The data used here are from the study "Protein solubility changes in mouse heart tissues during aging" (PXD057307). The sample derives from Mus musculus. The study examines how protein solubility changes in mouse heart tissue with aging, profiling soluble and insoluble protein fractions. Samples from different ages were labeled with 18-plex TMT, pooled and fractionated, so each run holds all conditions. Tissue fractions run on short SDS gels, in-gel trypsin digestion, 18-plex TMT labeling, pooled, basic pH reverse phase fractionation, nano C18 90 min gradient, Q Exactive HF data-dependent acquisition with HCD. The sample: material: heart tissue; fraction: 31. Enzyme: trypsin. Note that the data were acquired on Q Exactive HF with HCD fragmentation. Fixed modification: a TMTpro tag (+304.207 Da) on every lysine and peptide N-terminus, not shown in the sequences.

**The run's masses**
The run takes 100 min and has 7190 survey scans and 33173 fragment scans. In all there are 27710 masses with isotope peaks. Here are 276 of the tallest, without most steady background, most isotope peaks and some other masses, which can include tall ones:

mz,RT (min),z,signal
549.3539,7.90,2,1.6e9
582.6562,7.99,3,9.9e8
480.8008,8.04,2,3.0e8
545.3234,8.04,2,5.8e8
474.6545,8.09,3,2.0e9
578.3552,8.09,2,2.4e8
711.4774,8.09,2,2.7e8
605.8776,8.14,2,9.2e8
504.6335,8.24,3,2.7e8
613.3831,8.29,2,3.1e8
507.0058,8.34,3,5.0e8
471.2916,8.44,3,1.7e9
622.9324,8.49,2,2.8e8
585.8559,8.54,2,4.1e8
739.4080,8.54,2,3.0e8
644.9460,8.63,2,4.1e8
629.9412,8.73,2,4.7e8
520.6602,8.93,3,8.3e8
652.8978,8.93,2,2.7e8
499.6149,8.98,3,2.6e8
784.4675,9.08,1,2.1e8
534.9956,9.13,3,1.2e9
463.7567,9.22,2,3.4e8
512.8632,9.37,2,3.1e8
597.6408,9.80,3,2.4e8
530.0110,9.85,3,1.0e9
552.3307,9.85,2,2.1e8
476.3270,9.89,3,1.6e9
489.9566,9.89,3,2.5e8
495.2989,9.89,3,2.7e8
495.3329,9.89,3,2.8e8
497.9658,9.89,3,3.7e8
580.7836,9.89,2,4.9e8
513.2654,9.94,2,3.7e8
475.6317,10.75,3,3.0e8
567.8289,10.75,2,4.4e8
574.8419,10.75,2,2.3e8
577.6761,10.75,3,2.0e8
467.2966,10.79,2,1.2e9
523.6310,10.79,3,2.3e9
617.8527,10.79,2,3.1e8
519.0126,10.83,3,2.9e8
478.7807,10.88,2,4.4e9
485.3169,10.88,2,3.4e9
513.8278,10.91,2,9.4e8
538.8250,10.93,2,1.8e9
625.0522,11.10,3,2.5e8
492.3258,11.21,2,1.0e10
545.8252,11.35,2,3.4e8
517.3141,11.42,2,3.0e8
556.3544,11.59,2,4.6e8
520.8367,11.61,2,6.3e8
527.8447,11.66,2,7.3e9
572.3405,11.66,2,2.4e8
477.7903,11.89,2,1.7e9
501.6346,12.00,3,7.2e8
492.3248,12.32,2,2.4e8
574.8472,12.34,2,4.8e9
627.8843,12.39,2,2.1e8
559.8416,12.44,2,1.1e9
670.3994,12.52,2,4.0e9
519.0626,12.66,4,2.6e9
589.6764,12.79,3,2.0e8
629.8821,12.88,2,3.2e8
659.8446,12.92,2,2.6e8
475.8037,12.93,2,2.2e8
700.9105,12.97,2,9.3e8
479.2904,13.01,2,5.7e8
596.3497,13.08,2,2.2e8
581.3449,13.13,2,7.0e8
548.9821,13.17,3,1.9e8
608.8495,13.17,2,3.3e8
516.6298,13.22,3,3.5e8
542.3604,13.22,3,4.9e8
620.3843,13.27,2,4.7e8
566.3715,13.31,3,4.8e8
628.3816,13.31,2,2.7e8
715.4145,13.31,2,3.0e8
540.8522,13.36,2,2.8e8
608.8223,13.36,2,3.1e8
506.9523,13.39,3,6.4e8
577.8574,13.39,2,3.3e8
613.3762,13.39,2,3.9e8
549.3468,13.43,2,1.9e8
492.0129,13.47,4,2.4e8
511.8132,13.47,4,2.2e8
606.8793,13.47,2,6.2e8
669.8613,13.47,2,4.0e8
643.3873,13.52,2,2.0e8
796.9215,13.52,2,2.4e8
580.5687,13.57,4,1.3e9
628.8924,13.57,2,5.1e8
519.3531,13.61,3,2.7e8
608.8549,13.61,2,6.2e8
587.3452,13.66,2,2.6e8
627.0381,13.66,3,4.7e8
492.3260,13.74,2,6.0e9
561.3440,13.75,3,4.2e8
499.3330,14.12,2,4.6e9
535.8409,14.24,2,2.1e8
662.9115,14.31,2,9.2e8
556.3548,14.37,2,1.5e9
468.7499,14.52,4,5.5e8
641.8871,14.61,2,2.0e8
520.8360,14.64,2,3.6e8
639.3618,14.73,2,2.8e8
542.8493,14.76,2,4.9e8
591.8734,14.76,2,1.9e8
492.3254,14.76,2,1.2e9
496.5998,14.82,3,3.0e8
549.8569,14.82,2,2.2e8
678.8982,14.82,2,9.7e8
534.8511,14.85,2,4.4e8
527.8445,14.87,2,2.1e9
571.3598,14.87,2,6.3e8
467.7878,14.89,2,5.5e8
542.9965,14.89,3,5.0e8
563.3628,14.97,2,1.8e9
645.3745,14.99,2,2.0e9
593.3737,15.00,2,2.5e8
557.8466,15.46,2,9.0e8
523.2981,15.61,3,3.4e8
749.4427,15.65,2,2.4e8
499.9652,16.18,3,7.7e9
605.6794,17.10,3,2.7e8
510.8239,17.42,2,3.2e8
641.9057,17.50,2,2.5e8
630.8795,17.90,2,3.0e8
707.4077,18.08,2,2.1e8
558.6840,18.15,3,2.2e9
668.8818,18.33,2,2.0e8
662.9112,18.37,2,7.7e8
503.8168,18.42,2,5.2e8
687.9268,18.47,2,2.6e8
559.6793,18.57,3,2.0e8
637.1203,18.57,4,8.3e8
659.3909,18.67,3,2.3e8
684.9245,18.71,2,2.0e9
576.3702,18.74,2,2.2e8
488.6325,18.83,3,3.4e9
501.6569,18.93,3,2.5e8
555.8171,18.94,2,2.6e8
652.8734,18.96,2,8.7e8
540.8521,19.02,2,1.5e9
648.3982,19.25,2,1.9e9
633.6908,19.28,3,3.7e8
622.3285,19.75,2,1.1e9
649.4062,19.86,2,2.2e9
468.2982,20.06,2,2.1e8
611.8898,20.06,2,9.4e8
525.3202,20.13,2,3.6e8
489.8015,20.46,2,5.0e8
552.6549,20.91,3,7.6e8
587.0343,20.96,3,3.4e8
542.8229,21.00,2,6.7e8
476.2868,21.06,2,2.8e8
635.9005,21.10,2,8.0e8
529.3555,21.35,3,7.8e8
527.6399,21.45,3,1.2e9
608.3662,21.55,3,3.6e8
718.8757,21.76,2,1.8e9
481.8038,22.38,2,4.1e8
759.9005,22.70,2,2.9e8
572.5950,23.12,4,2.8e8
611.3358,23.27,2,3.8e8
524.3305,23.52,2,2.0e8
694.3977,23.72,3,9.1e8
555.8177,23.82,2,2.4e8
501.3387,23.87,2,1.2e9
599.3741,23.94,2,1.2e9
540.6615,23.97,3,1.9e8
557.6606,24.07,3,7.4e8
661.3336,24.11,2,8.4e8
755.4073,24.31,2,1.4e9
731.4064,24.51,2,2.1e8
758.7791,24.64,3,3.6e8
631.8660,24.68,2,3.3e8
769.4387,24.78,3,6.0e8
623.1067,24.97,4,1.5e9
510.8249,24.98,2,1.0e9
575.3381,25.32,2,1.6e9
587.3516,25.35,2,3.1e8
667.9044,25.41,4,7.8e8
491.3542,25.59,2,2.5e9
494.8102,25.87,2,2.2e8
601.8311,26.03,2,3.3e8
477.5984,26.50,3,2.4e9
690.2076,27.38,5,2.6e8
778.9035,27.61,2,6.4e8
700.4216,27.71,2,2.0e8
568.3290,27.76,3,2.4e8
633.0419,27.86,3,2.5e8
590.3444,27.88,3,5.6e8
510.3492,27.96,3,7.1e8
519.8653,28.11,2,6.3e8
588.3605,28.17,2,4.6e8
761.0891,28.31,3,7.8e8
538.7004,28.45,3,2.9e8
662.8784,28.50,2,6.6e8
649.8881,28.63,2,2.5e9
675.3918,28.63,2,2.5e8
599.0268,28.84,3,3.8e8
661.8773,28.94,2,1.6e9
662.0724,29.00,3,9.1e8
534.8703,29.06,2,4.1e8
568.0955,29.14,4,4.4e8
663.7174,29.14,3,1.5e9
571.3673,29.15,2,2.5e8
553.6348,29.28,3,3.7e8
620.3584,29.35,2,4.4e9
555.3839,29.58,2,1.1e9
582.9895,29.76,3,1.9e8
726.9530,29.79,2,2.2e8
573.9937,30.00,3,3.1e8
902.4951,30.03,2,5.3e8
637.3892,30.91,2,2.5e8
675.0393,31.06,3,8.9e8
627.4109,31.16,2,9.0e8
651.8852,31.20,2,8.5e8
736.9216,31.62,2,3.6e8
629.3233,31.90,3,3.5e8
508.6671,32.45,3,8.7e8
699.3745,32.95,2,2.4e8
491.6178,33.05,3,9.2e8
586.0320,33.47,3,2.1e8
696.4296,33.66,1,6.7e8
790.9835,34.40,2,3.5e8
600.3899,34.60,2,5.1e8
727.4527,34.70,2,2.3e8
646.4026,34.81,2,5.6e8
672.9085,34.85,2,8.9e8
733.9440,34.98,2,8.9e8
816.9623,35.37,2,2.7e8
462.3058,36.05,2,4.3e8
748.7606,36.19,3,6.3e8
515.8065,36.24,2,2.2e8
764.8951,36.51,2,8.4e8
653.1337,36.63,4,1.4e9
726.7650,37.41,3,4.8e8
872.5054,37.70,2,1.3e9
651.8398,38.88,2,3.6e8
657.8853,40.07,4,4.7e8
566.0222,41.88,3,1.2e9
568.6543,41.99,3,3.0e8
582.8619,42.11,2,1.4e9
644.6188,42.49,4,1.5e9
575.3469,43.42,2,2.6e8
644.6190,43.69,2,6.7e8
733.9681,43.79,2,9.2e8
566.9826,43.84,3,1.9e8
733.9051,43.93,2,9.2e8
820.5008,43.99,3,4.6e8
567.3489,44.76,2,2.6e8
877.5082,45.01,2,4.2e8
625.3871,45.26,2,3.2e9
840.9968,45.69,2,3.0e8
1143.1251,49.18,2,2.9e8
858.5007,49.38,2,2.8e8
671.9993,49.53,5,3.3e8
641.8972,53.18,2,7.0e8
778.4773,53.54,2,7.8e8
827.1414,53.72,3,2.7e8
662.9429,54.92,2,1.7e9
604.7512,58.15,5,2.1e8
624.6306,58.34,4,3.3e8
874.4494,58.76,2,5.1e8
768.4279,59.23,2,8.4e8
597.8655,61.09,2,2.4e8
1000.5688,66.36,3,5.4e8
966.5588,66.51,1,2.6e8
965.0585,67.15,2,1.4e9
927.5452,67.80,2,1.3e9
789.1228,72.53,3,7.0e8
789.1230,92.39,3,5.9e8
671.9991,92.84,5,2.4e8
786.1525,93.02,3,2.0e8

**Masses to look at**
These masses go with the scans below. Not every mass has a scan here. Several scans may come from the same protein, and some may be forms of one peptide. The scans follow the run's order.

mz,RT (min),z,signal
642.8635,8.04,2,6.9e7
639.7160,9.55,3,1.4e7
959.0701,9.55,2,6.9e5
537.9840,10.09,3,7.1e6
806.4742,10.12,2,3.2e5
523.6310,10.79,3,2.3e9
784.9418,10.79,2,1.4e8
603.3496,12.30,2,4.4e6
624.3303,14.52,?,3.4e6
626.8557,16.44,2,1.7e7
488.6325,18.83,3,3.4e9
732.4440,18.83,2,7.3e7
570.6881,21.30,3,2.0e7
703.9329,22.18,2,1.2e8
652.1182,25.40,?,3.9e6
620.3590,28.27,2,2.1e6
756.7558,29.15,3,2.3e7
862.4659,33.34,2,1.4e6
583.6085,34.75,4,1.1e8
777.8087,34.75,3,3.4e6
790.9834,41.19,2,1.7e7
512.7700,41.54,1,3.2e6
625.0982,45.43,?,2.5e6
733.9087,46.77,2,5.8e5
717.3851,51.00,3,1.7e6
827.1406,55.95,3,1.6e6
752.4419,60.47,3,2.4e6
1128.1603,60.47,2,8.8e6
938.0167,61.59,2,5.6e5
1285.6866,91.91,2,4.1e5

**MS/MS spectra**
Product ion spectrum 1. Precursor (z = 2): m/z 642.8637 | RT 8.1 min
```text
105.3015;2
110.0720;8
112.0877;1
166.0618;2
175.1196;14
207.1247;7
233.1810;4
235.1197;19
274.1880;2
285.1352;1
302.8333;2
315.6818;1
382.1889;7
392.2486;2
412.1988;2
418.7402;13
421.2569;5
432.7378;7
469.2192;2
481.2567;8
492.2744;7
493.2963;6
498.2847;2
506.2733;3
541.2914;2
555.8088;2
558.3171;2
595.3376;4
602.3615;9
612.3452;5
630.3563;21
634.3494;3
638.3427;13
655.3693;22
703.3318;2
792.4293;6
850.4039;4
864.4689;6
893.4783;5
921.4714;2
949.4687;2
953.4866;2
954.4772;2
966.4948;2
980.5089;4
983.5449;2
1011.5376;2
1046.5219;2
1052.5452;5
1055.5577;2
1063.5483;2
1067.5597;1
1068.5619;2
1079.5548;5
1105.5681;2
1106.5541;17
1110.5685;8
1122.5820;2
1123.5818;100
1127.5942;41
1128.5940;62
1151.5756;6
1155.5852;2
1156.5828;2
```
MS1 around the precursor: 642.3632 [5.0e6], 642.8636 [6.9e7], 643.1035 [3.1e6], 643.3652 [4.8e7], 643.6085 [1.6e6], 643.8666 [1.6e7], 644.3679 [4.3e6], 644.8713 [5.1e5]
Marked peaks: 655.3693 y5+, 630.3563 b3+, 175.1196 y1+, 638.3427 y5-NH3+, 602.3615 a3+, 110.0720 immonium H, 481.2567 internal PHFV, 432.7378 b5++, 382.1889 internal PHF, 792.4293 y6+, 493.2963 b2+, 864.4689 b5+, 421.2569 y3+, 612.3452 b3-H2O+, 893.4783 y7+, 506.2733 b6++, 634.3494 precursor-NH3++, 555.8088 b7++, 541.2914 y4-NH3+, 392.2486 b1+, 274.1880 y2+, 983.5449 a6+, 558.3171 y4+, 1011.5376 b6+, 112.0877 immonium R-NH3
Ranking:
1. STHPHFVR | very strong

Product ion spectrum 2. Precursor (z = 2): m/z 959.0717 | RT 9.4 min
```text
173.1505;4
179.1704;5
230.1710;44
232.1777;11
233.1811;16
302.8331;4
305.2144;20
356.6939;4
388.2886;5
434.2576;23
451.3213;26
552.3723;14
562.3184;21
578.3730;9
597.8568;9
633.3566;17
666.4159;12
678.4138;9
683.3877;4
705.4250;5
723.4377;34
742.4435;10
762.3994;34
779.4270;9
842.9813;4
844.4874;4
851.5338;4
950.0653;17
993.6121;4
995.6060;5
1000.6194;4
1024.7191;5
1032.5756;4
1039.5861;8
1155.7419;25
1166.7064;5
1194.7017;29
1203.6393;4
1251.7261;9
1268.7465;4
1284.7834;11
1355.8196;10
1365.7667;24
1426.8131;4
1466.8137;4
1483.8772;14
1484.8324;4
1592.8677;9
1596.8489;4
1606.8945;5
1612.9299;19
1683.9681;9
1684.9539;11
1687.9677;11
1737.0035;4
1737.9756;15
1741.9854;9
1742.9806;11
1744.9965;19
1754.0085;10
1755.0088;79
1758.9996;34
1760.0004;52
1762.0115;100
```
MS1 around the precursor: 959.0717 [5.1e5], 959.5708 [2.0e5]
Marked peaks: 762.3994 b4+, 723.4377 y4+, 1194.7017 b5+, 451.3213 y1+, 1155.7419 y5+, 1365.7667 b7+, 434.2576 b1+, 562.3184 b2+, 305.2144 intact tag, 950.0653 precursor-H2O++, 633.3566 b3+, 552.3723 y2+, 1483.8772 y8+, 666.4159 y3+, 1284.7834 y6+, 742.4435 y8++, 1355.8196 y7+, 597.8568 b5++, 1251.7261 b6+, 678.4138 y7++, 578.3730 y5++, 1166.7064 a5+, 705.4250 y4-H2O+, 683.3877 b7++, 1466.8137 b8+
Ranking:
1. EQAEKGNTK | very strong

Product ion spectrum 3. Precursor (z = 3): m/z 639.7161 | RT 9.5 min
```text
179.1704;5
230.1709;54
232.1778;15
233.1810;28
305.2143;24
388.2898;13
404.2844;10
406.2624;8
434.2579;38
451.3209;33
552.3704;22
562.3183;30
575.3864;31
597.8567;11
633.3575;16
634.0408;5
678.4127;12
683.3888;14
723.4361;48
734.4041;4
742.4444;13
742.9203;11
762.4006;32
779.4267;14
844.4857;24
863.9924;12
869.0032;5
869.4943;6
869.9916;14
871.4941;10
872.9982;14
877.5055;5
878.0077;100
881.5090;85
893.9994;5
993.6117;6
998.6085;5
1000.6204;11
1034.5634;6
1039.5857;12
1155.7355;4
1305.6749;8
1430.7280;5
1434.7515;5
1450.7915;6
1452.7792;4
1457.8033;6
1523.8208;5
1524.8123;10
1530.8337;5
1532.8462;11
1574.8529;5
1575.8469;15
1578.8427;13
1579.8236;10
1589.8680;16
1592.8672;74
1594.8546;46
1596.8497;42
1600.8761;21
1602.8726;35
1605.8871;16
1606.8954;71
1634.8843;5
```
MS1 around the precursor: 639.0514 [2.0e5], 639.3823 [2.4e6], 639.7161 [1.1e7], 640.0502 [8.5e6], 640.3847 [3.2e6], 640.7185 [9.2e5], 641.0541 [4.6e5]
The same neutral mass as scan 2, at another charge and at about the same time. Shared peaks include that scan's b5++, b7++, y1+, y2+, y4+, y5+, y7++ and y8++.
Marked peaks: 723.4361 y4+, 434.2579 b1+, 451.3209 y1+, 762.4006 b4+, 562.3183 b2+, 305.2143 intact tag, 552.3704 y2+, 633.3575 b3+, 683.3888 b7++, 742.4444 y8++, 678.4127 y7++, 597.8567 b5++, 406.2624 a1+, 634.0408 precursor-NH3+++, 1155.7355 y5+, 734.4041 a4+
Ranking:
1. EQAEKGNTK | very strong

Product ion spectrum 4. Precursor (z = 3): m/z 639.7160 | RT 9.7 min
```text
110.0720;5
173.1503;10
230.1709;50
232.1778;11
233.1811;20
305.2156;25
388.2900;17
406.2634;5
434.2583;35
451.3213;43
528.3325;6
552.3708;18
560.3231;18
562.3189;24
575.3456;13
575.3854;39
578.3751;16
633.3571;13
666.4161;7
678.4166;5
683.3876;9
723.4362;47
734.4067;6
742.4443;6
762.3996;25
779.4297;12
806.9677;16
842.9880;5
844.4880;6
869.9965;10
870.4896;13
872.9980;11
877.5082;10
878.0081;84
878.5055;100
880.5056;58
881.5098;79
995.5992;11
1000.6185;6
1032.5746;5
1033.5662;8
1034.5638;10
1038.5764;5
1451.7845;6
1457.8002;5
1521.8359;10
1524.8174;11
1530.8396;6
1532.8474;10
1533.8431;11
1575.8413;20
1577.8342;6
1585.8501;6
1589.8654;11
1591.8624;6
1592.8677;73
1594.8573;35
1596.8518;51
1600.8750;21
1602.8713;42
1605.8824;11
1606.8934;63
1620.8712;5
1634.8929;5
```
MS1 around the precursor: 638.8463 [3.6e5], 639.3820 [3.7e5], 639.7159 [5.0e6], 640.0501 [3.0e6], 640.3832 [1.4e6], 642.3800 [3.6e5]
The same precursor as scan 3 and at about the same time. Recurring here: that scan's b3+, b4+, b7++, y1+, y2+, y4+, y7++ and y8++.
Marked peaks: 723.4362 y4+, 451.3213 y1+, 434.2583 b1+, 305.2156 intact tag, 762.3996 b4+, 562.3189 b2+, 552.3708 y2+, 578.3751 y5++, 633.3571 b3+, 683.3876 b7++, 666.4161 y3+, 742.4443 y8++, 734.4067 a4+, 406.2634 a1+, 678.4166 y7++
Ranking:
1. EQAEKGNTK | very strong

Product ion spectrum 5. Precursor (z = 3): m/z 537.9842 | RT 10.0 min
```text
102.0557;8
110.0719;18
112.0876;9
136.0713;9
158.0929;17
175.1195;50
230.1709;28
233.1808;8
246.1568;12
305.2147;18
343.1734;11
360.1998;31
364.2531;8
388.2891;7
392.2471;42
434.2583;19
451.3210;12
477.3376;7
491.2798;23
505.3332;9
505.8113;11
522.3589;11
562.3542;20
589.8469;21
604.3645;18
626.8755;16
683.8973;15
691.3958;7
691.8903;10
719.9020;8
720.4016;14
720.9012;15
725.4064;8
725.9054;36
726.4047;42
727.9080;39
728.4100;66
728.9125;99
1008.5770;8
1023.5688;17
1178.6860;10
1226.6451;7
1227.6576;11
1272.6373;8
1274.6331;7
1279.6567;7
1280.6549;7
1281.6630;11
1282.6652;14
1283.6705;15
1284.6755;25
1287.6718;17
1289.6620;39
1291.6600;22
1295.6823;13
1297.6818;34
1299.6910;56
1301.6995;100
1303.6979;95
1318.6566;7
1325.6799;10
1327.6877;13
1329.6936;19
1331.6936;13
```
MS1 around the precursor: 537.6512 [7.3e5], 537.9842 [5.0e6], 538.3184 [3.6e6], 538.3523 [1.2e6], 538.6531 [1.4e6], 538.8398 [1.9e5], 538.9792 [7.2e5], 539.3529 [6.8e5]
Marked peaks: 175.1195 y1+, 360.1998 y3+, 491.2798 b2+, 589.8469 y8++, 562.3542 b5++, 434.2583 b1+, 305.2147 intact tag, 604.3645 b3+, 158.0929 y1-NH3+, 626.8755 b6++, 683.8973 b7++, 246.1568 y2+, 343.1734 y3-NH3+, 1178.6860 y8+, 112.0876 immonium R-NH3, 1008.5770 y6+, 102.0557 immonium E, 691.3958 b4+
Ranking:
1. EGLSKENAR | very strong

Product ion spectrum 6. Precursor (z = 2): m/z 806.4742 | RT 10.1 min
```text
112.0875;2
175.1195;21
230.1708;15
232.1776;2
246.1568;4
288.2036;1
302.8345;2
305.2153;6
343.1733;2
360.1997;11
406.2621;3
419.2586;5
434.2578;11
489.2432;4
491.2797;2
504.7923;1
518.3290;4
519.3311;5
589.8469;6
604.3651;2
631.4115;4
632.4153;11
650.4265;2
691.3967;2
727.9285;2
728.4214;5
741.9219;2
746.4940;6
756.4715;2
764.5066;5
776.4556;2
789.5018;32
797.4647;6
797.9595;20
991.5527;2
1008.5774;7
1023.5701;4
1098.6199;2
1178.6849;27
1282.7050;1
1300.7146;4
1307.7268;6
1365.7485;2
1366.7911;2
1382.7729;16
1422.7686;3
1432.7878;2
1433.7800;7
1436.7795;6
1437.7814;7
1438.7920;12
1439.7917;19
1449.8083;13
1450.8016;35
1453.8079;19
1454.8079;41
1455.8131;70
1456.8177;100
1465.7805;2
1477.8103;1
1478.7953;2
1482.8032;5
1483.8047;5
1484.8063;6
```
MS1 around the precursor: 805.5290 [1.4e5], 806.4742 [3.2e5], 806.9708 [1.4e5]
Same neutral mass as scan 5, in a different charge state and at about the same time. The peaks in common include scan 5's b3+, b4+, y1+, y2+, y3+, y6+, y8+ and y8++.
Marked peaks: 1178.6849 y8+, 175.1195 y1+, 797.9595 precursor-NH3++, 434.2578 b1+, 360.1997 y3+, 1008.5774 y6+, 305.2153 intact tag, 589.8469 y8++, 797.4647 precursor-H2O++, 489.2432 y4+, 246.1568 y2+, 406.2621 a1+, 604.3651 b3+, 491.2797 b2+, 343.1733 y3-NH3+, 112.0875 immonium R-NH3, 1366.7911 b7+, 991.5527 y6-NH3+, 691.3967 b4+, 504.7923 y6++
Ranking:
1. EGLSKENAR | very strong

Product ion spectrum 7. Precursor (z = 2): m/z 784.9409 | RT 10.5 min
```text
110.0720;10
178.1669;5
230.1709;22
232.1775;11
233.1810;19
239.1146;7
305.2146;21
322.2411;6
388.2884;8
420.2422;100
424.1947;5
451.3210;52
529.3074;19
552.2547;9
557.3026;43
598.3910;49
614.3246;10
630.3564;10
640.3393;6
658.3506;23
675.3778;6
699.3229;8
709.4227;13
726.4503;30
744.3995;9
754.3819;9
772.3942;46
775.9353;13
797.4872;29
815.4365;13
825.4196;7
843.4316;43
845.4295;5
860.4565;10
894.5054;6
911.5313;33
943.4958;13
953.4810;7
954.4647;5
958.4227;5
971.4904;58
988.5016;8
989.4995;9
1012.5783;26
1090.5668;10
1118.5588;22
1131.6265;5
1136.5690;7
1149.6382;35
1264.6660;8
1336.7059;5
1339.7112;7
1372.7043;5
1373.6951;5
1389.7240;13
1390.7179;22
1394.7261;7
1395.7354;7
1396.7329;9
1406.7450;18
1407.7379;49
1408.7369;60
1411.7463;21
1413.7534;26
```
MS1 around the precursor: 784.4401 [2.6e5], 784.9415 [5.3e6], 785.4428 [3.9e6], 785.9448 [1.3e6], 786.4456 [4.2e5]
Marked peaks: 420.2422 b1+, 971.4904 b6+, 451.3210 y1+, 598.3910 y2+, 772.3942 b4+, 557.3026 b2+, 843.4316 b5+, 1149.6382 y7+, 911.5313 y5+, 726.4503 y3+, 797.4872 y4+, 1012.5783 y6+, 658.3506 b3+, 1118.5588 b7+, 305.2146 intact tag, 529.3074 a2+, 709.4227 y3-NH3+, 943.4958 a6+, 775.9353 precursor-H2O++, 815.4365 a5+, 1090.5668 a7+, 630.3564 a3+, 110.0720 immonium H, 744.3995 a4+, 754.3819 b4-H2O+, 953.4810 b6-H2O+, 825.4196 b5-H2O+, 239.1146 internal HT, 640.3393 b3-H2O+, 894.5054 y5-NH3+, 954.4647 b6-NH3+, 1131.6265 y7-H2O+, 424.1947 internal HTNA
Ranking:
1. DHTNAQFK | very strong

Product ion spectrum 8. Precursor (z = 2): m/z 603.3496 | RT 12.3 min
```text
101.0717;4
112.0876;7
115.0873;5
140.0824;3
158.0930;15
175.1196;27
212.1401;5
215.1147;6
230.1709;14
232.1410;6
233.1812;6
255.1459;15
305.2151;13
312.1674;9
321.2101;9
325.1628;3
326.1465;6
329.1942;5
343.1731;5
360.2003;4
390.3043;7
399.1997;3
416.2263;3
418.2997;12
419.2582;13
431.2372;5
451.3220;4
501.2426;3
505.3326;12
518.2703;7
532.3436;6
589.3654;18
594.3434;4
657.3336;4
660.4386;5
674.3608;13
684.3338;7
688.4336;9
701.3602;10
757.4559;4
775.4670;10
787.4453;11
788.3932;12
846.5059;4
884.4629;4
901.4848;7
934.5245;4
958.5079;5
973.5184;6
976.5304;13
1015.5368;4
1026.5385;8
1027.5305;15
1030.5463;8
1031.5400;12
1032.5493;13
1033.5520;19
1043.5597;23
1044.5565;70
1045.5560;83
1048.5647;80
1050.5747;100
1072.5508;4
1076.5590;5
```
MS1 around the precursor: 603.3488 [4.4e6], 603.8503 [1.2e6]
Marked peaks: 175.1196 y1+, 589.3654 b3+, 158.0930 y1-NH3+, 305.2151 intact tag, 419.2582 b1+, 674.3608 y7+, 787.4453 y8+, 775.4670 b5+, 688.4336 b4+, 112.0876 immonium R-NH3, 518.2703 y5+, 215.1147 y2-NH3+, 532.3436 b2+, 232.1410 y2+, 660.4386 a4+, 431.2372 y4+, 343.1731 y3-NH3+, 360.2003 y3+, 846.5059 b6+, 101.0717 immonium Q, 657.3336 y7-NH3+, 757.4559 b5-H2O+, 594.3434 precursor-H2O++, 501.2426 y5-NH3+
Ranking:
1. NLGVSAQGR | strong

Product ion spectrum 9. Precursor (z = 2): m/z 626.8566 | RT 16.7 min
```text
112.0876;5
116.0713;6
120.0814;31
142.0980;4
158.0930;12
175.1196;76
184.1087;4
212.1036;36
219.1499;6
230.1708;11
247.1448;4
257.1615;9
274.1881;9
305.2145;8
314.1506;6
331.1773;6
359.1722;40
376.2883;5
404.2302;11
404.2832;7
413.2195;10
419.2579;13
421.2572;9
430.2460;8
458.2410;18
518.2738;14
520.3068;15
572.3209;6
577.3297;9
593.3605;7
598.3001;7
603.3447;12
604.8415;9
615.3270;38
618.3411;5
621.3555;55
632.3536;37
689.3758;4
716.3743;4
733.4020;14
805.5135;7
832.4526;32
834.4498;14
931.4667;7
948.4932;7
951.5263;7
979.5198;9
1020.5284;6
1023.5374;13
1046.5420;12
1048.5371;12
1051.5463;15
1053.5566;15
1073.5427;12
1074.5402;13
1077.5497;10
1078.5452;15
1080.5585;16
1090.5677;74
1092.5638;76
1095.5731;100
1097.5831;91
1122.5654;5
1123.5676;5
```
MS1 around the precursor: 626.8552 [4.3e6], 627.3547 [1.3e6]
Marked peaks: 175.1196 y1+, 621.3555 b3+, 359.1722 internal PNF, 615.3270 y5-NH3+, 632.3536 y5+, 832.4526 b5+, 120.0814 immonium F, 458.2410 internal PNFV, 520.3068 b2+, 834.4498 y7+, 518.2738 y4-NH3+, 733.4020 y6+, 419.2579 b1+, 158.0930 y1-NH3+, 603.3447 b3-H2O+, 404.2302 y3-NH3+, 979.5198 b6+, 421.2572 y3+, 274.1881 y2+, 257.1615 y2-NH3+, 305.2145 intact tag, 951.5263 a6+, 593.3605 a3+, 112.0876 immonium R-NH3, 618.3411 precursor-NH3++, 716.3743 y6-NH3+
Ranking:
1. NTTPNFVR | very strong

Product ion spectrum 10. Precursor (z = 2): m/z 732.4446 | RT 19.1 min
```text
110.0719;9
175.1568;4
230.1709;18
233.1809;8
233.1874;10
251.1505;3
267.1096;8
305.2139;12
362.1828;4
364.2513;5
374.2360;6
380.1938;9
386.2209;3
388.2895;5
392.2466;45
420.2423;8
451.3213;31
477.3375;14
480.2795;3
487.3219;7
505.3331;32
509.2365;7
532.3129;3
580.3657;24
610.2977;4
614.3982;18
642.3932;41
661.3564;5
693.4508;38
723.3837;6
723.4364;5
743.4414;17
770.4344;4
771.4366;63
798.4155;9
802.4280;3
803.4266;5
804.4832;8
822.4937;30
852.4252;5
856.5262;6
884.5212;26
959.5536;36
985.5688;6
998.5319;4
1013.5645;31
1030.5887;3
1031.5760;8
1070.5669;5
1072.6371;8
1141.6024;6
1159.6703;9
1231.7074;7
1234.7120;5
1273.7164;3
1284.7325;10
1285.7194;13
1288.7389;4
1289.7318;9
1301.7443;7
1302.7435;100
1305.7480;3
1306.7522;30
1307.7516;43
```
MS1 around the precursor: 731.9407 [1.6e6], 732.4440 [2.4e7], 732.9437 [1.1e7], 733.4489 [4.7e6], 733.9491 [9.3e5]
Marked peaks: 771.4366 b4+, 392.2466 b1+, 642.3932 b3+, 693.4508 y3+, 959.5536 y5+, 505.3331 b2+, 1013.5645 b6+, 451.3213 y1+, 822.4937 y4+, 884.5212 b5+, 580.3657 y2+, 614.3982 a3+, 743.4414 a4+, 477.3375 a2+, 305.2139 intact tag, 380.1938 internal IHE, 110.0719 immonium H, 267.1096 internal HE, 1072.6371 y6+, 804.4832 y4-H2O+, 487.3219 b2-H2O+, 509.2365 internal HELE, 856.5262 a5+, 985.5688 a6+, 364.2513 a1+, 723.4364 precursor-H2O++, 362.1828 internal IHE-H2O, 480.2795 y5++, 251.1505 internal IH, 386.2209 b4++
Ranking:
1. SIHELEK | very strong

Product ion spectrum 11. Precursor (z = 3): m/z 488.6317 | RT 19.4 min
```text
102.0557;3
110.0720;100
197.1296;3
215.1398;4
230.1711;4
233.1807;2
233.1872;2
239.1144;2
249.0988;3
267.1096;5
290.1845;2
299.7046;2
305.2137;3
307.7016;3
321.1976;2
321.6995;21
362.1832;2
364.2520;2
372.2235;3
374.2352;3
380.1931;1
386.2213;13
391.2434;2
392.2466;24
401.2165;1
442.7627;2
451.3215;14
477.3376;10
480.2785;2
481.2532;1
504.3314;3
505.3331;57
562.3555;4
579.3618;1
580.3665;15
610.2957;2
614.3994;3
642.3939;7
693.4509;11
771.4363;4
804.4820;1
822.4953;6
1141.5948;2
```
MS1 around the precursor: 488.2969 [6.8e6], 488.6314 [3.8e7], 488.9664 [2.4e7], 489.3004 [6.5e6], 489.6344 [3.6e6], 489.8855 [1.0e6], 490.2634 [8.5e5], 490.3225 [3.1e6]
Same neutral mass as scan 10, in a different charge state and at about the same time. The peaks in common include that scan's b3+, b4+, b4++, y1+, y2+, y3+, y4+ and y5++.
Marked peaks: 110.0720 immonium H, 505.3331 b2+, 392.2466 b1+, 321.6995 b3++, 580.3665 y2+, 451.3215 y1+, 386.2213 b4++, 693.4509 y3+, 477.3376 a2+, 642.3939 b3+, 822.4953 y4+, 267.1096 internal HE, 771.4363 b4+, 562.3555 y2-H2O+, 102.0557 immonium E, 614.3994 a3+, 305.2137 intact tag, 249.0988 internal HE-H2O, 362.1832 internal IHE-H2O, 239.1144 internal HE-CO, 364.2520 a1+, 480.2785 y5++, 442.7627 b5++, 380.1931 internal IHE, 804.4820 y4-H2O+
Ranking:
1. SIHELEK | very strong

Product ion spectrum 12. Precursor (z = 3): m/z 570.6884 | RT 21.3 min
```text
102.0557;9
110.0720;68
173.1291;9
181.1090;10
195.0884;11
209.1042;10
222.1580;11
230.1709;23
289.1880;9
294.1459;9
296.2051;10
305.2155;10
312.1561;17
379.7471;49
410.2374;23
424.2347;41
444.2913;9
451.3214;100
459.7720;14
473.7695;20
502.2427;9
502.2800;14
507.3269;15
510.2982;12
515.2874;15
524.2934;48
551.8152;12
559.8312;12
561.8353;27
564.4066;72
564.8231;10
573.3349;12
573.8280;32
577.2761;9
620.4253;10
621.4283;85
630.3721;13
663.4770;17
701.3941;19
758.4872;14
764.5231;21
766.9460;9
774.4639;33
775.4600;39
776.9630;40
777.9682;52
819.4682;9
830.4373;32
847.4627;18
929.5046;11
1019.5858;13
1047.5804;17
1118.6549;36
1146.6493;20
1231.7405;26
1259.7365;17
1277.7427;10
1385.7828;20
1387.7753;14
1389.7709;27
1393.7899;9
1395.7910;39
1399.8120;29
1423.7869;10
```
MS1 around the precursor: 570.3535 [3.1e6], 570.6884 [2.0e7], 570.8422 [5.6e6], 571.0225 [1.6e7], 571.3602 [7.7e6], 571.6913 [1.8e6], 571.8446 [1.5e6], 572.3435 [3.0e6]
Marked peaks: 451.3214 y1+, 564.4066 y2+, 524.2934 b6++, 424.2347 b4++, 1118.6549 a7+, 830.4373 b4-NH3+, 573.8280 b7++, 1231.7405 a8+, 764.5231 y4+, 473.7695 b5++, 1146.6493 b7+, 701.3941 b3-NH3+, 847.4627 b4+, 1047.5804 b6+, 663.4770 y3+, 1259.7365 b8+, 515.2874 b6-H2O++, 630.3721 b8++, 1019.5858 a6+, 573.3349 b2-NH3+, 929.5046 b5-NH3+, 564.8231 b7-H2O++, 305.2155 intact tag, 102.0557 immonium E, 819.4682 a4+
Ranking:
1. REQEVTVLK | very strong

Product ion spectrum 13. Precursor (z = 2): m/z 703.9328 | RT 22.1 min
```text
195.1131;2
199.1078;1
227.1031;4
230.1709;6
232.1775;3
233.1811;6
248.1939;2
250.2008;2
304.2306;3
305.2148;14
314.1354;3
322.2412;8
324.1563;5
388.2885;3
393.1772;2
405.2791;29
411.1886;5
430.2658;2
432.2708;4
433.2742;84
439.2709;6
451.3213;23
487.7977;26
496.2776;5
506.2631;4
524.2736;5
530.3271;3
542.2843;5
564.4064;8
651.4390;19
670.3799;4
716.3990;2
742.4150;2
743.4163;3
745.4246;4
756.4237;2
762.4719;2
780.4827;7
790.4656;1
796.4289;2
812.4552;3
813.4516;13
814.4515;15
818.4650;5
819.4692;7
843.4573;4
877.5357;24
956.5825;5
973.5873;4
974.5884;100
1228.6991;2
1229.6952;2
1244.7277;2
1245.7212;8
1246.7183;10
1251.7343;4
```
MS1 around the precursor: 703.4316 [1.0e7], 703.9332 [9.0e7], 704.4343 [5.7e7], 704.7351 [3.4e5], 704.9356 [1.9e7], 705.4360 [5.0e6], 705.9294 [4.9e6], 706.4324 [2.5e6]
Marked peaks: 974.5884 y6+, 433.2742 b1+, 405.2791 a1+, 487.7977 y6++, 877.5357 y5+, 451.3213 y1+, 651.4390 y3+, 305.2148 intact tag, 564.4064 y2+, 780.4827 y4+, 439.2709 y5++, 411.1886 internal PPES, 956.5825 y6-H2O+, 324.1563 internal PPE, 524.2736 internal PPESL, 227.1031 internal PE, 843.4573 b5+, 530.3271 b2+, 314.1354 internal PES, 756.4237 b4+, 762.4719 y4-H2O+, 195.1131 internal PP, 430.2658 y5-H2O++, 199.1078 internal PE-CO
Ranking:
1. QPPESLK | very strong

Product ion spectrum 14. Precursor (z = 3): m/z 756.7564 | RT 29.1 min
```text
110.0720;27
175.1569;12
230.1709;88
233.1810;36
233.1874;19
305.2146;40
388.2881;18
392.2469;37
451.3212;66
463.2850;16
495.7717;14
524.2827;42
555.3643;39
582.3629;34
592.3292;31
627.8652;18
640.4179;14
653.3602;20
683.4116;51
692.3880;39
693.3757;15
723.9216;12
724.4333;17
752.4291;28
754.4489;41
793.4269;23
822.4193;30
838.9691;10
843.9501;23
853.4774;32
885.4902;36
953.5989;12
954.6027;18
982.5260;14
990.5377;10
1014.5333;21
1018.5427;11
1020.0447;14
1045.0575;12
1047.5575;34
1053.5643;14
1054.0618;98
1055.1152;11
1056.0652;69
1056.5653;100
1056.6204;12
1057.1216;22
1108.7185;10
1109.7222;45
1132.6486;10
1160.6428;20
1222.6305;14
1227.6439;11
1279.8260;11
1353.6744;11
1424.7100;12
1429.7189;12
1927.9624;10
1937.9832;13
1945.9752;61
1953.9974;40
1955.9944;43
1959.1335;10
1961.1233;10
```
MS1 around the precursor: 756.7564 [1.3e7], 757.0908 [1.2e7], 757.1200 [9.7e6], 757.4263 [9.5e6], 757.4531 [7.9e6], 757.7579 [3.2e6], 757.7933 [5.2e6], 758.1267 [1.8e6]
Marked peaks: 451.3212 y1+, 683.4116 y3+, 754.4489 y4+, 305.2146 intact tag, 692.3880 b7++, 392.2469 b1+, 885.4902 y5+, 582.3629 y2+, 592.3292 b3+, 822.4193 b5+, 793.4269 b9++, 843.9501 b10++, 1014.5333 y6+, 627.8652 b6++, 463.2850 b2+, 693.3757 b4+, 723.9216 y7++, 838.9691 y9++
Ranking:
1. SAETEKEMATMK | very strong
Likely co-fragmented peptide: SFGGVTHGLPEKK, charge 3, m/z 757.13; its peaks: 653.3602 b4+, 752.4291 b5+, 853.4774 b6+, 990.5377 b7+, 1047.5575 b8+, 1109.7222 y4+, 1160.6428 b9+, 1279.8260 y6+

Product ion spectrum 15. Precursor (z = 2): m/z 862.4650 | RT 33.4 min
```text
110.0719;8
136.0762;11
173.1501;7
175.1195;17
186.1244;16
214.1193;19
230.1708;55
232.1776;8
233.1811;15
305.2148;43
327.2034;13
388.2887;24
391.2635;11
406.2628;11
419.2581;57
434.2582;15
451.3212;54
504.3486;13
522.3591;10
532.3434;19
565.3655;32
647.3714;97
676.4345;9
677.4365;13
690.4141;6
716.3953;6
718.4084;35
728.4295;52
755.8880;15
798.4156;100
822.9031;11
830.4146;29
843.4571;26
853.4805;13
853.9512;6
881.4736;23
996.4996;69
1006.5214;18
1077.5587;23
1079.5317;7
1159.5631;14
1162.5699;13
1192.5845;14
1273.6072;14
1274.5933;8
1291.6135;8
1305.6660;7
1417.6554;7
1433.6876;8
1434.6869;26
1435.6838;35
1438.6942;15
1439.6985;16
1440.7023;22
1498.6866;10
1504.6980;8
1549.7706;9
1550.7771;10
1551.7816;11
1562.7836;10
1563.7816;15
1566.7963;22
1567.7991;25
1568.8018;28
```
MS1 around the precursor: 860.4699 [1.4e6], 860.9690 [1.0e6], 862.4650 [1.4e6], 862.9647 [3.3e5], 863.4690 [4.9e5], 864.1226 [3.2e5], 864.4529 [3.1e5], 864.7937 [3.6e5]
Marked peaks: 647.3714 b3+, 996.4996 b6+, 419.2581 b1+, 451.3212 y1+, 728.4295 y3+, 305.2148 intact tag, 718.4084 b4+, 565.3655 y2+, 843.4571 y4+, 881.4736 b5+, 1077.5587 y6+, 532.3434 b2+, 1006.5214 y5+, 1159.5631 b7+, 1192.5845 y7+, 1273.6072 b8+, 504.3486 a2+, 853.4805 a5+, 136.0762 immonium Y, 391.2635 a1+, 1305.6660 y8+, 853.9512 precursor-NH3++, 690.4141 a4+
Ranking:
1. NLDAYDYNK | very strong

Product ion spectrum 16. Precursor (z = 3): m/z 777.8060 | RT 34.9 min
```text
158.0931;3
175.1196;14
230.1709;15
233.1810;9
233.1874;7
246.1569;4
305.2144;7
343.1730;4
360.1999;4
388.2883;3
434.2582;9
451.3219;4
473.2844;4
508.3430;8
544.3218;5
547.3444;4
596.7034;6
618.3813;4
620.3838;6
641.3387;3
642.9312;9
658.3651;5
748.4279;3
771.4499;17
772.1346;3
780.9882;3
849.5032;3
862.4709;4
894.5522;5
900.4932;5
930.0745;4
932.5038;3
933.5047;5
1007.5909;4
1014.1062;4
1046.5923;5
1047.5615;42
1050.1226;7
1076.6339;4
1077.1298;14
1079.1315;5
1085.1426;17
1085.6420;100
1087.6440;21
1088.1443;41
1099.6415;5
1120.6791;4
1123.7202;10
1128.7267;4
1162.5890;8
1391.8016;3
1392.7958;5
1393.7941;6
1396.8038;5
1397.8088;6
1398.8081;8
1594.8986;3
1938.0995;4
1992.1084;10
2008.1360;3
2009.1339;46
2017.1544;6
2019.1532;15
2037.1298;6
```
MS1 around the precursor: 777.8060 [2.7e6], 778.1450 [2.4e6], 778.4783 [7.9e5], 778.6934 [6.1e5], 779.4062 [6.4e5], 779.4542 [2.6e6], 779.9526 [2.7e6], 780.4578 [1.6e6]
Marked peaks: 1047.5615 y9+, 771.4499 y7+, 175.1196 y1+, 642.9312 b3++, 1162.5890 y10+, 305.2144 intact tag, 900.4932 y8+, 658.3651 y6+, 544.3218 y5+, 894.5522 b7++, 930.0745 b8++, 246.1569 y2+, 360.1999 y3+, 343.1730 y3-NH3+, 473.2844 y4+, 158.0931 y1-NH3+, 641.3387 y6-NH3+, 1594.8986 y11+, 780.9882 b5++, 772.1346 precursor-NH3+++
Ranking:
1. KKDFELNALNAR | very strong

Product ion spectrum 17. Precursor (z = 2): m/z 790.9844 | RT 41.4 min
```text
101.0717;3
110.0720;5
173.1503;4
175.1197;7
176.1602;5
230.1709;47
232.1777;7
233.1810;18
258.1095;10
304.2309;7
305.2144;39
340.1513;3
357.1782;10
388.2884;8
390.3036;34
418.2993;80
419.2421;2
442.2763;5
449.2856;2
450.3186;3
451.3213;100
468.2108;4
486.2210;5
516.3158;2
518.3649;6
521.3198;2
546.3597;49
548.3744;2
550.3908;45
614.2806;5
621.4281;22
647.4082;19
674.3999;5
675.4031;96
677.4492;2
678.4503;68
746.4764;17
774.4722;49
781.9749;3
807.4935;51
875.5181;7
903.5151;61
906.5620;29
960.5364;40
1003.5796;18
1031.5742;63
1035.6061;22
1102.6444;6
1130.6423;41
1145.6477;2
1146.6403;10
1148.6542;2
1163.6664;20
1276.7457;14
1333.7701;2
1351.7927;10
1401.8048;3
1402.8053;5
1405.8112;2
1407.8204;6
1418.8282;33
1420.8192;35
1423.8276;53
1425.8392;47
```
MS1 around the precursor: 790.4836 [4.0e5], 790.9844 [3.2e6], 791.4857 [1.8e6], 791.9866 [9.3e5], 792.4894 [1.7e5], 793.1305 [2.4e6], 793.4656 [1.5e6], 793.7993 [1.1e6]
Marked peaks: 451.3213 y1+, 675.4031 b3+, 418.2993 b1+, 678.4503 y4+, 1031.5742 b7+, 903.5151 b5+, 807.4935 y5+, 546.3597 b2+, 774.4722 b4+, 550.3908 y2+, 1130.6423 b8+, 960.5364 b6+, 305.2144 intact tag, 390.3036 a1+, 906.5620 y6+, 1035.6061 y7+, 621.4281 y3+, 1163.6664 y8+, 647.4082 a3+, 1003.5796 a7+, 746.4764 a4+, 258.1095 internal QE, 357.1782 internal QEV, 1146.6403 y8-NH3+, 875.5181 a5+, 1102.6444 a8+, 518.3649 a2+, 486.2210 internal QEVE, 101.0717 immonium Q, 781.9749 precursor-H2O++, 1145.6477 y8-H2O+
Ranking:
1. LQEVEGAVK | very strong

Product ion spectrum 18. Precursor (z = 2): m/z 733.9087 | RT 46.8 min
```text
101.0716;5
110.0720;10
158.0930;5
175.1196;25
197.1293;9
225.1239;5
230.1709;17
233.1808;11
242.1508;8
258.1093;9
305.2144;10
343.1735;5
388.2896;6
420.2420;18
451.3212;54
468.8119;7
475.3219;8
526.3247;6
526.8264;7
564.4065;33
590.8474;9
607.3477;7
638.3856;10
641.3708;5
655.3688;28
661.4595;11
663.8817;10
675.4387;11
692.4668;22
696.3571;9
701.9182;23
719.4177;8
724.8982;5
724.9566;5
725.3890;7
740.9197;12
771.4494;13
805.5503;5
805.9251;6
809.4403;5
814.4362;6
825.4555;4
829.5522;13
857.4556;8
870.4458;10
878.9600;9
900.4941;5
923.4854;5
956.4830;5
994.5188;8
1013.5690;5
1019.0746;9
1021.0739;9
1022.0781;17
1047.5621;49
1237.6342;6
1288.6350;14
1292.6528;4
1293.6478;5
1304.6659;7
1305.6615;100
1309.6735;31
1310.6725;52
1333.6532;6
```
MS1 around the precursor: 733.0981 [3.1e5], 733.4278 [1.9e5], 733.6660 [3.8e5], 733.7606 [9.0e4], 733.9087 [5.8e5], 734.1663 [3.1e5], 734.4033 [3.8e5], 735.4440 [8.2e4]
Relative to scan 16, this peptide measures about 864.59 Da lighter. The peaks in common include scan 16's y1+, y7+, y8+ and y9+.
Marked peaks: 1047.5621 y9+, 175.1196 y1+, 420.2420 b1+, 771.4494 y7+, 305.2144 intact tag, 696.3571 b3+, 994.5188 b6+, 725.3890 precursor-NH3++, 923.4854 b5+, 724.8982 precursor-H2O++, 900.4941 y8+, 809.4403 b4+, 158.0930 y1-NH3+, 343.1735 y3-NH3+
Ranking:
1. DFELNALNAR | strong

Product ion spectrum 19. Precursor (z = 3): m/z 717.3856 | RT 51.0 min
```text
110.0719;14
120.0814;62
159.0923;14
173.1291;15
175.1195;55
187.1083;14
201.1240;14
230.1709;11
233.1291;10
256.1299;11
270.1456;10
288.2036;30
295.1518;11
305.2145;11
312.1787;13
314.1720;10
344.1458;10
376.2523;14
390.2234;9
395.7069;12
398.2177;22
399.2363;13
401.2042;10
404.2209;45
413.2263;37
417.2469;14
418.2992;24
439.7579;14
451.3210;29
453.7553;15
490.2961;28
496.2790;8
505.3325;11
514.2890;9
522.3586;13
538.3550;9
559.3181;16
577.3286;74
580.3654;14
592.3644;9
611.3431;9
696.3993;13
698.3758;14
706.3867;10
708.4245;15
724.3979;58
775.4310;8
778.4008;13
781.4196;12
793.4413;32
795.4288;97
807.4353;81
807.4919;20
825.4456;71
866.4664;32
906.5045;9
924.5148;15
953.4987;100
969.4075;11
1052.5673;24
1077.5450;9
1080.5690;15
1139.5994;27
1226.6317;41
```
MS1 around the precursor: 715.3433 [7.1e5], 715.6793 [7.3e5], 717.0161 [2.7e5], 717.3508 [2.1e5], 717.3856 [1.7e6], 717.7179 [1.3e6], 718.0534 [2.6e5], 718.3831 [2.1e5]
Marked peaks: 953.4987 y8+, 795.4288 y6+, 807.4353 b5-H2O+, 577.3286 b3+, 825.4456 b5+, 120.0814 immonium F, 724.3979 b4+, 175.1195 y1+, 1226.6317 y11+, 866.4664 y7+, 490.2961 b2+, 1139.5994 y10+, 1052.5673 y9+, 398.2177 y6++, 559.3181 b3-H2O+, 1080.5690 b8-H2O+, 173.1291 internal TV-CO, 924.5148 b6+, 201.1240 internal TV, 187.1083 internal VS, 159.0923 immonium W, 376.2523 b1+, 698.3758 y5+, 110.0719 immonium H, 778.4008 y6-NH3+, 696.3993 a4+, 312.1787 y2+, 295.1518 y2-NH3+, 256.1299 internal SAP, 305.2145 intact tag, 706.3867 b4-H2O+, 611.3431 y4+, 906.5045 b6-H2O+
Ranking:
1. ANSFTVSSVSAPSWLHR | very strong

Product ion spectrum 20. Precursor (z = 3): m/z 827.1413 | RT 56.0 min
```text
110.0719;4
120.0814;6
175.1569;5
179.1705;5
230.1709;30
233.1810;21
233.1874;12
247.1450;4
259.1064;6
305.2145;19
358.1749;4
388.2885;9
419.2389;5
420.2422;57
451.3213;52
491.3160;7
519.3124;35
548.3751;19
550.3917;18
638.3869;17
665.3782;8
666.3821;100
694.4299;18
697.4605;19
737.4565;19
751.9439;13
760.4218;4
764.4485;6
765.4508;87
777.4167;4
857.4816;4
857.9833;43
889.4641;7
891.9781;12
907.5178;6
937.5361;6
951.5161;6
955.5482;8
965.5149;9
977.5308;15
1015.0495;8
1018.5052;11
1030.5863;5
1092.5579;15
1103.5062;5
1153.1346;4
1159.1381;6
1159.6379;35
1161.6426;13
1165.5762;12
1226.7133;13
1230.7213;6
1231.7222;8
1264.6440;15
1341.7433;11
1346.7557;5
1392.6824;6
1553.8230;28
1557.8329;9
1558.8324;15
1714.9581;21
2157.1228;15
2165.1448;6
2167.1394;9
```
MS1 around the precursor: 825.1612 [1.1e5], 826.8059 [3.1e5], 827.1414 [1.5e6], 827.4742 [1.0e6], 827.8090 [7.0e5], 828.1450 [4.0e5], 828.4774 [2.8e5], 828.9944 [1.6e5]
Marked peaks: 666.3821 b3+, 765.4508 b4+, 420.2422 b1+, 451.3213 y1+, 857.9833 y9++, 519.3124 b2+, 1714.9581 y9+, 737.4565 a4+, 697.4605 y3+, 305.2145 intact tag, 550.3917 y2+, 694.4299 y6++, 638.3869 a3+, 977.5308 b6+, 1092.5579 b7+, 751.9439 y7++, 891.9781 b10++, 1018.5052 internal PDDKEE, 965.5149 b11++, 955.5482 y5+, 1015.0495 b12++, 889.4641 internal PDDKE, 491.3160 a2+, 907.5178 y10++, 120.0814 immonium F, 937.5361 y5-H2O+, 1030.5863 y12++, 760.4218 internal PDDK, 247.1450 internal VF
Ranking:
1. DVFVPDDKEEFVK | very strong

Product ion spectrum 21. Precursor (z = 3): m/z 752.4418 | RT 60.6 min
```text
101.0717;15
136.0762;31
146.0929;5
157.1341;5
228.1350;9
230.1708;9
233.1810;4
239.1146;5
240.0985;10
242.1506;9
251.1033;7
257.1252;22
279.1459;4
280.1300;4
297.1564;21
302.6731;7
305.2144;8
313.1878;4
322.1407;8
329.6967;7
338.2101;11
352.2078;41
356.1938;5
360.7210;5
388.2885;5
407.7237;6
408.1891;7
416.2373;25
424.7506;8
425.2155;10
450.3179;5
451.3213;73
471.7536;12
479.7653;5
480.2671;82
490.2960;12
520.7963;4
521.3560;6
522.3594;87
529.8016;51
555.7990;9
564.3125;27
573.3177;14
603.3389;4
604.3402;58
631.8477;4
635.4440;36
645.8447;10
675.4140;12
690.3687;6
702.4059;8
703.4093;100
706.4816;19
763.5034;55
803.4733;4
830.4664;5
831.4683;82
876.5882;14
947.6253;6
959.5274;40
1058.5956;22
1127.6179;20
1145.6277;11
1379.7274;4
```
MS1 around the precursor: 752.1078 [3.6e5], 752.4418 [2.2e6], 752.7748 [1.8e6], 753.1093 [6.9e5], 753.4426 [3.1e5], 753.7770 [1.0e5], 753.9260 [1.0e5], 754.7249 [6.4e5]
Marked peaks: 703.4093 b4+, 522.3594 y2+, 831.4683 b5+, 451.3213 y1+, 604.3402 b3+, 763.5034 y5+, 959.5274 b6+, 635.4440 y3+, 136.0762 immonium Y, 257.1252 internal QQ, 1058.5956 b7+, 1127.6179 b8-H2O+, 706.4816 y4+, 101.0717 immonium Q, 876.5882 y6+, 675.4140 a4+, 490.2960 b2+, 1145.6277 b8+, 242.1506 internal AIG, 228.1350 internal VQ, 322.1407 internal SYA, 305.2144 intact tag, 251.1033 internal SY, 947.6253 y7+, 356.1938 internal VQQ, 803.4733 a5+, 1379.7274 b10+, 313.1878 internal AIGA
Ranking:
1. GQNVQQVSYAIGALAK | very strong

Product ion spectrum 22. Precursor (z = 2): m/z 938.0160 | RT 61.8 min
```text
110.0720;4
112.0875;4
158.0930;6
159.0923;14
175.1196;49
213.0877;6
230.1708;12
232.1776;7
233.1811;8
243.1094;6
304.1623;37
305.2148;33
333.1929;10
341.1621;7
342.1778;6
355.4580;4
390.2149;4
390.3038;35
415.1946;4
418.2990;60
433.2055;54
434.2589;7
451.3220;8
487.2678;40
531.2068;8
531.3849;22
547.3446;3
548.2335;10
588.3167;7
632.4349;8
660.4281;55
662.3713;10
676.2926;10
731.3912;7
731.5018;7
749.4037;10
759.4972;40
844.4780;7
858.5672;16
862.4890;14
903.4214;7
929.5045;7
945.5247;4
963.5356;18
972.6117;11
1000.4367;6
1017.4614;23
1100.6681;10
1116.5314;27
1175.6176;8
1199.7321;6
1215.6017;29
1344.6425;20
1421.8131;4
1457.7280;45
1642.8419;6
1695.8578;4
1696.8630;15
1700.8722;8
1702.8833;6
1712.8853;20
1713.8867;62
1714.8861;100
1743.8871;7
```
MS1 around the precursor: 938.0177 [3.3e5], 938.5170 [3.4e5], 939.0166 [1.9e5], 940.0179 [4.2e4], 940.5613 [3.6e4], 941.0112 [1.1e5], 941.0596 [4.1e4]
Marked peaks: 418.2990 b1+, 660.4281 b3+, 433.2055 y3+, 175.1196 y1+, 1457.7280 y12+, 759.4972 b4+, 304.1623 y2+, 390.3038 a1+, 305.2148 intact tag, 1215.6017 y10+, 1116.5314 y9+, 1017.4614 y8+, 531.3849 b2+, 1344.6425 y11+, 858.5672 b5+, 972.6117 b6+, 1100.6681 b7+, 548.2335 y4+, 676.2926 y5+, 531.2068 y4-NH3+, 632.4349 a3+, 903.4214 y7+, 929.5045 precursor-NH3++, 731.5018 a4+, 158.0930 y1-NH3+, 1000.4367 y8-NH3+, 342.1778 internal VNQ, 243.1094 internal NQ, 1199.7321 b8+, 415.1946 y3-H2O+, 112.0875 immonium R-NH3
Ranking:
1. ILEVVNQVQDEER | very strong

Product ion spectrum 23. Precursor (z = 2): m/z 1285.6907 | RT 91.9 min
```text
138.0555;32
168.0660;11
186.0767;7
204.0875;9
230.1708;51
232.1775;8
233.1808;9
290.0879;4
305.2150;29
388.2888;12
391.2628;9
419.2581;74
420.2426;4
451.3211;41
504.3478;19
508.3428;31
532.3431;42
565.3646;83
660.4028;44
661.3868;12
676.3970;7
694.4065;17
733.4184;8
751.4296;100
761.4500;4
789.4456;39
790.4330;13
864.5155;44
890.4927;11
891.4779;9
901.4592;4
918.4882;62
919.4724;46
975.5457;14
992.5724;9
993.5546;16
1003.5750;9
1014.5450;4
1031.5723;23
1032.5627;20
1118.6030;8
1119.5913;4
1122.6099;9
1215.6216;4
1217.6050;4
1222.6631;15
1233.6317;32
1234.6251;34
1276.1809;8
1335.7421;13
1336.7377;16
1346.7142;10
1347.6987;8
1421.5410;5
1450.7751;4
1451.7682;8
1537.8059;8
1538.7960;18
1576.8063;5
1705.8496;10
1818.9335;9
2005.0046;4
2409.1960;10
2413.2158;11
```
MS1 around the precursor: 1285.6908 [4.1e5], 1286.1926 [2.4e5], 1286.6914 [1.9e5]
Marked peaks: 419.2581 b1+, 918.4882 b5+, 660.4028 b3+, 532.3431 b2+, 451.3211 y1+, 789.4456 b4+, 1234.6251 b8+ isotope, 1233.6317 b8+, 508.3428 y2+, 305.2150 intact tag, 1031.5723 b6+, 504.3478 a2+, 890.4927 a5+, 1346.7142 b9+, 891.4779 y14++, 391.2628 a1+, 1003.5750 a6+, 1118.6030 b7+, 1576.8063 b11+, 1014.5450 b6-NH3+, 1215.6216 b8-H2O+, 901.4592 b5-NH3+, 761.4500 a4+
Ranking:
1. NLQEEISDLTEQLGSTGK | strong

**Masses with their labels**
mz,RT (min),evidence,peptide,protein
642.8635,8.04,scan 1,STHPHFVR,Myh7 (or a close relative)
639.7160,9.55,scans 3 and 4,EQAEKGNTK,Myh11
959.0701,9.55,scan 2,EQAEKGNTK,Myh11
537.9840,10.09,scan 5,EGLSKENAR,Me1
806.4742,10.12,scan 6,EGLSKENAR,Me1
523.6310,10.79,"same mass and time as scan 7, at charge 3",DHTNAQFK,Ndufs3
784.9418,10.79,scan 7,DHTNAQFK,Ndufs3
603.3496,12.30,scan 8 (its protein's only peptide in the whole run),NLGVSAQGR,D17h6s53e (rests on one peptide)
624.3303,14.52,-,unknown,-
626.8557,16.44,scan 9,NTTPNFVR,a variant or close relative of Myh11
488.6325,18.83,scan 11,SIHELEK,Myh7 (or a close relative)
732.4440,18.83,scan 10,SIHELEK,Myh7 (or a close relative)
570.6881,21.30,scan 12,REQEVTVLK,Myh11
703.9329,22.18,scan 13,QPPESLK,Ndufs3
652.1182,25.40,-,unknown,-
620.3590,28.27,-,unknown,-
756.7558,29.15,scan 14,SAETEKEMATMK,Myh7 (or a close relative)
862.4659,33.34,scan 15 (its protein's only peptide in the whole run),NLDAYDYNK,Ankzf1 (rests on one peptide)
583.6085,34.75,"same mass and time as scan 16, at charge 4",KKDFELNALNAR,Myh7
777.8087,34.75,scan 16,KKDFELNALNAR,Myh7
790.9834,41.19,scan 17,LQEVEGAVK,Myh11
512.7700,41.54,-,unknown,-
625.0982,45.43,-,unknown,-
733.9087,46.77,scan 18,DFELNALNAR,Myh7
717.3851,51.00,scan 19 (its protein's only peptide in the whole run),ANSFTVSSVSAPSWLHR,Hdlbp (rests on one peptide)
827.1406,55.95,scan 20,DVFVPDDKEEFVK,Myh7
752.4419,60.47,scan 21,GQNVQQVSYAIGALAK,Myh7
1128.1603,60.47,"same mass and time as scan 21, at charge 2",GQNVQQVSYAIGALAK,Myh7
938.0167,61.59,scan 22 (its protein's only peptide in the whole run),ILEVVNQVQDEER,Endod1 (rests on one peptide)
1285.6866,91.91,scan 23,NLQEEISDLTEQLGSTGK,Myh7

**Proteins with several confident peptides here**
- Scans 1, 10, 11, 14, 16, 18, 20, 21 and 23: 8 peptides of Myosin-7 (Myh7, Q91Z83). These scans cover residues 36-48, 414-429, 664-671, 842-853, 1082-1093 and 1504-1528 of its 1935 residues. 3 of the peptides could also come from a close relative.
- Scans 2, 3, 4, 9, 12 and 17: 4 peptides of Myosin-11 (Myh11, O08638) or of its close relatives.
- Scans 7 and 13: 2 peptides of NADH dehydrogenase [ubiquinone] iron-sulfur protein 3, mitochondrial (Ndufs3, Q9DCT2). These scans cover residues 101-108 and 246-252 of its 263 residues.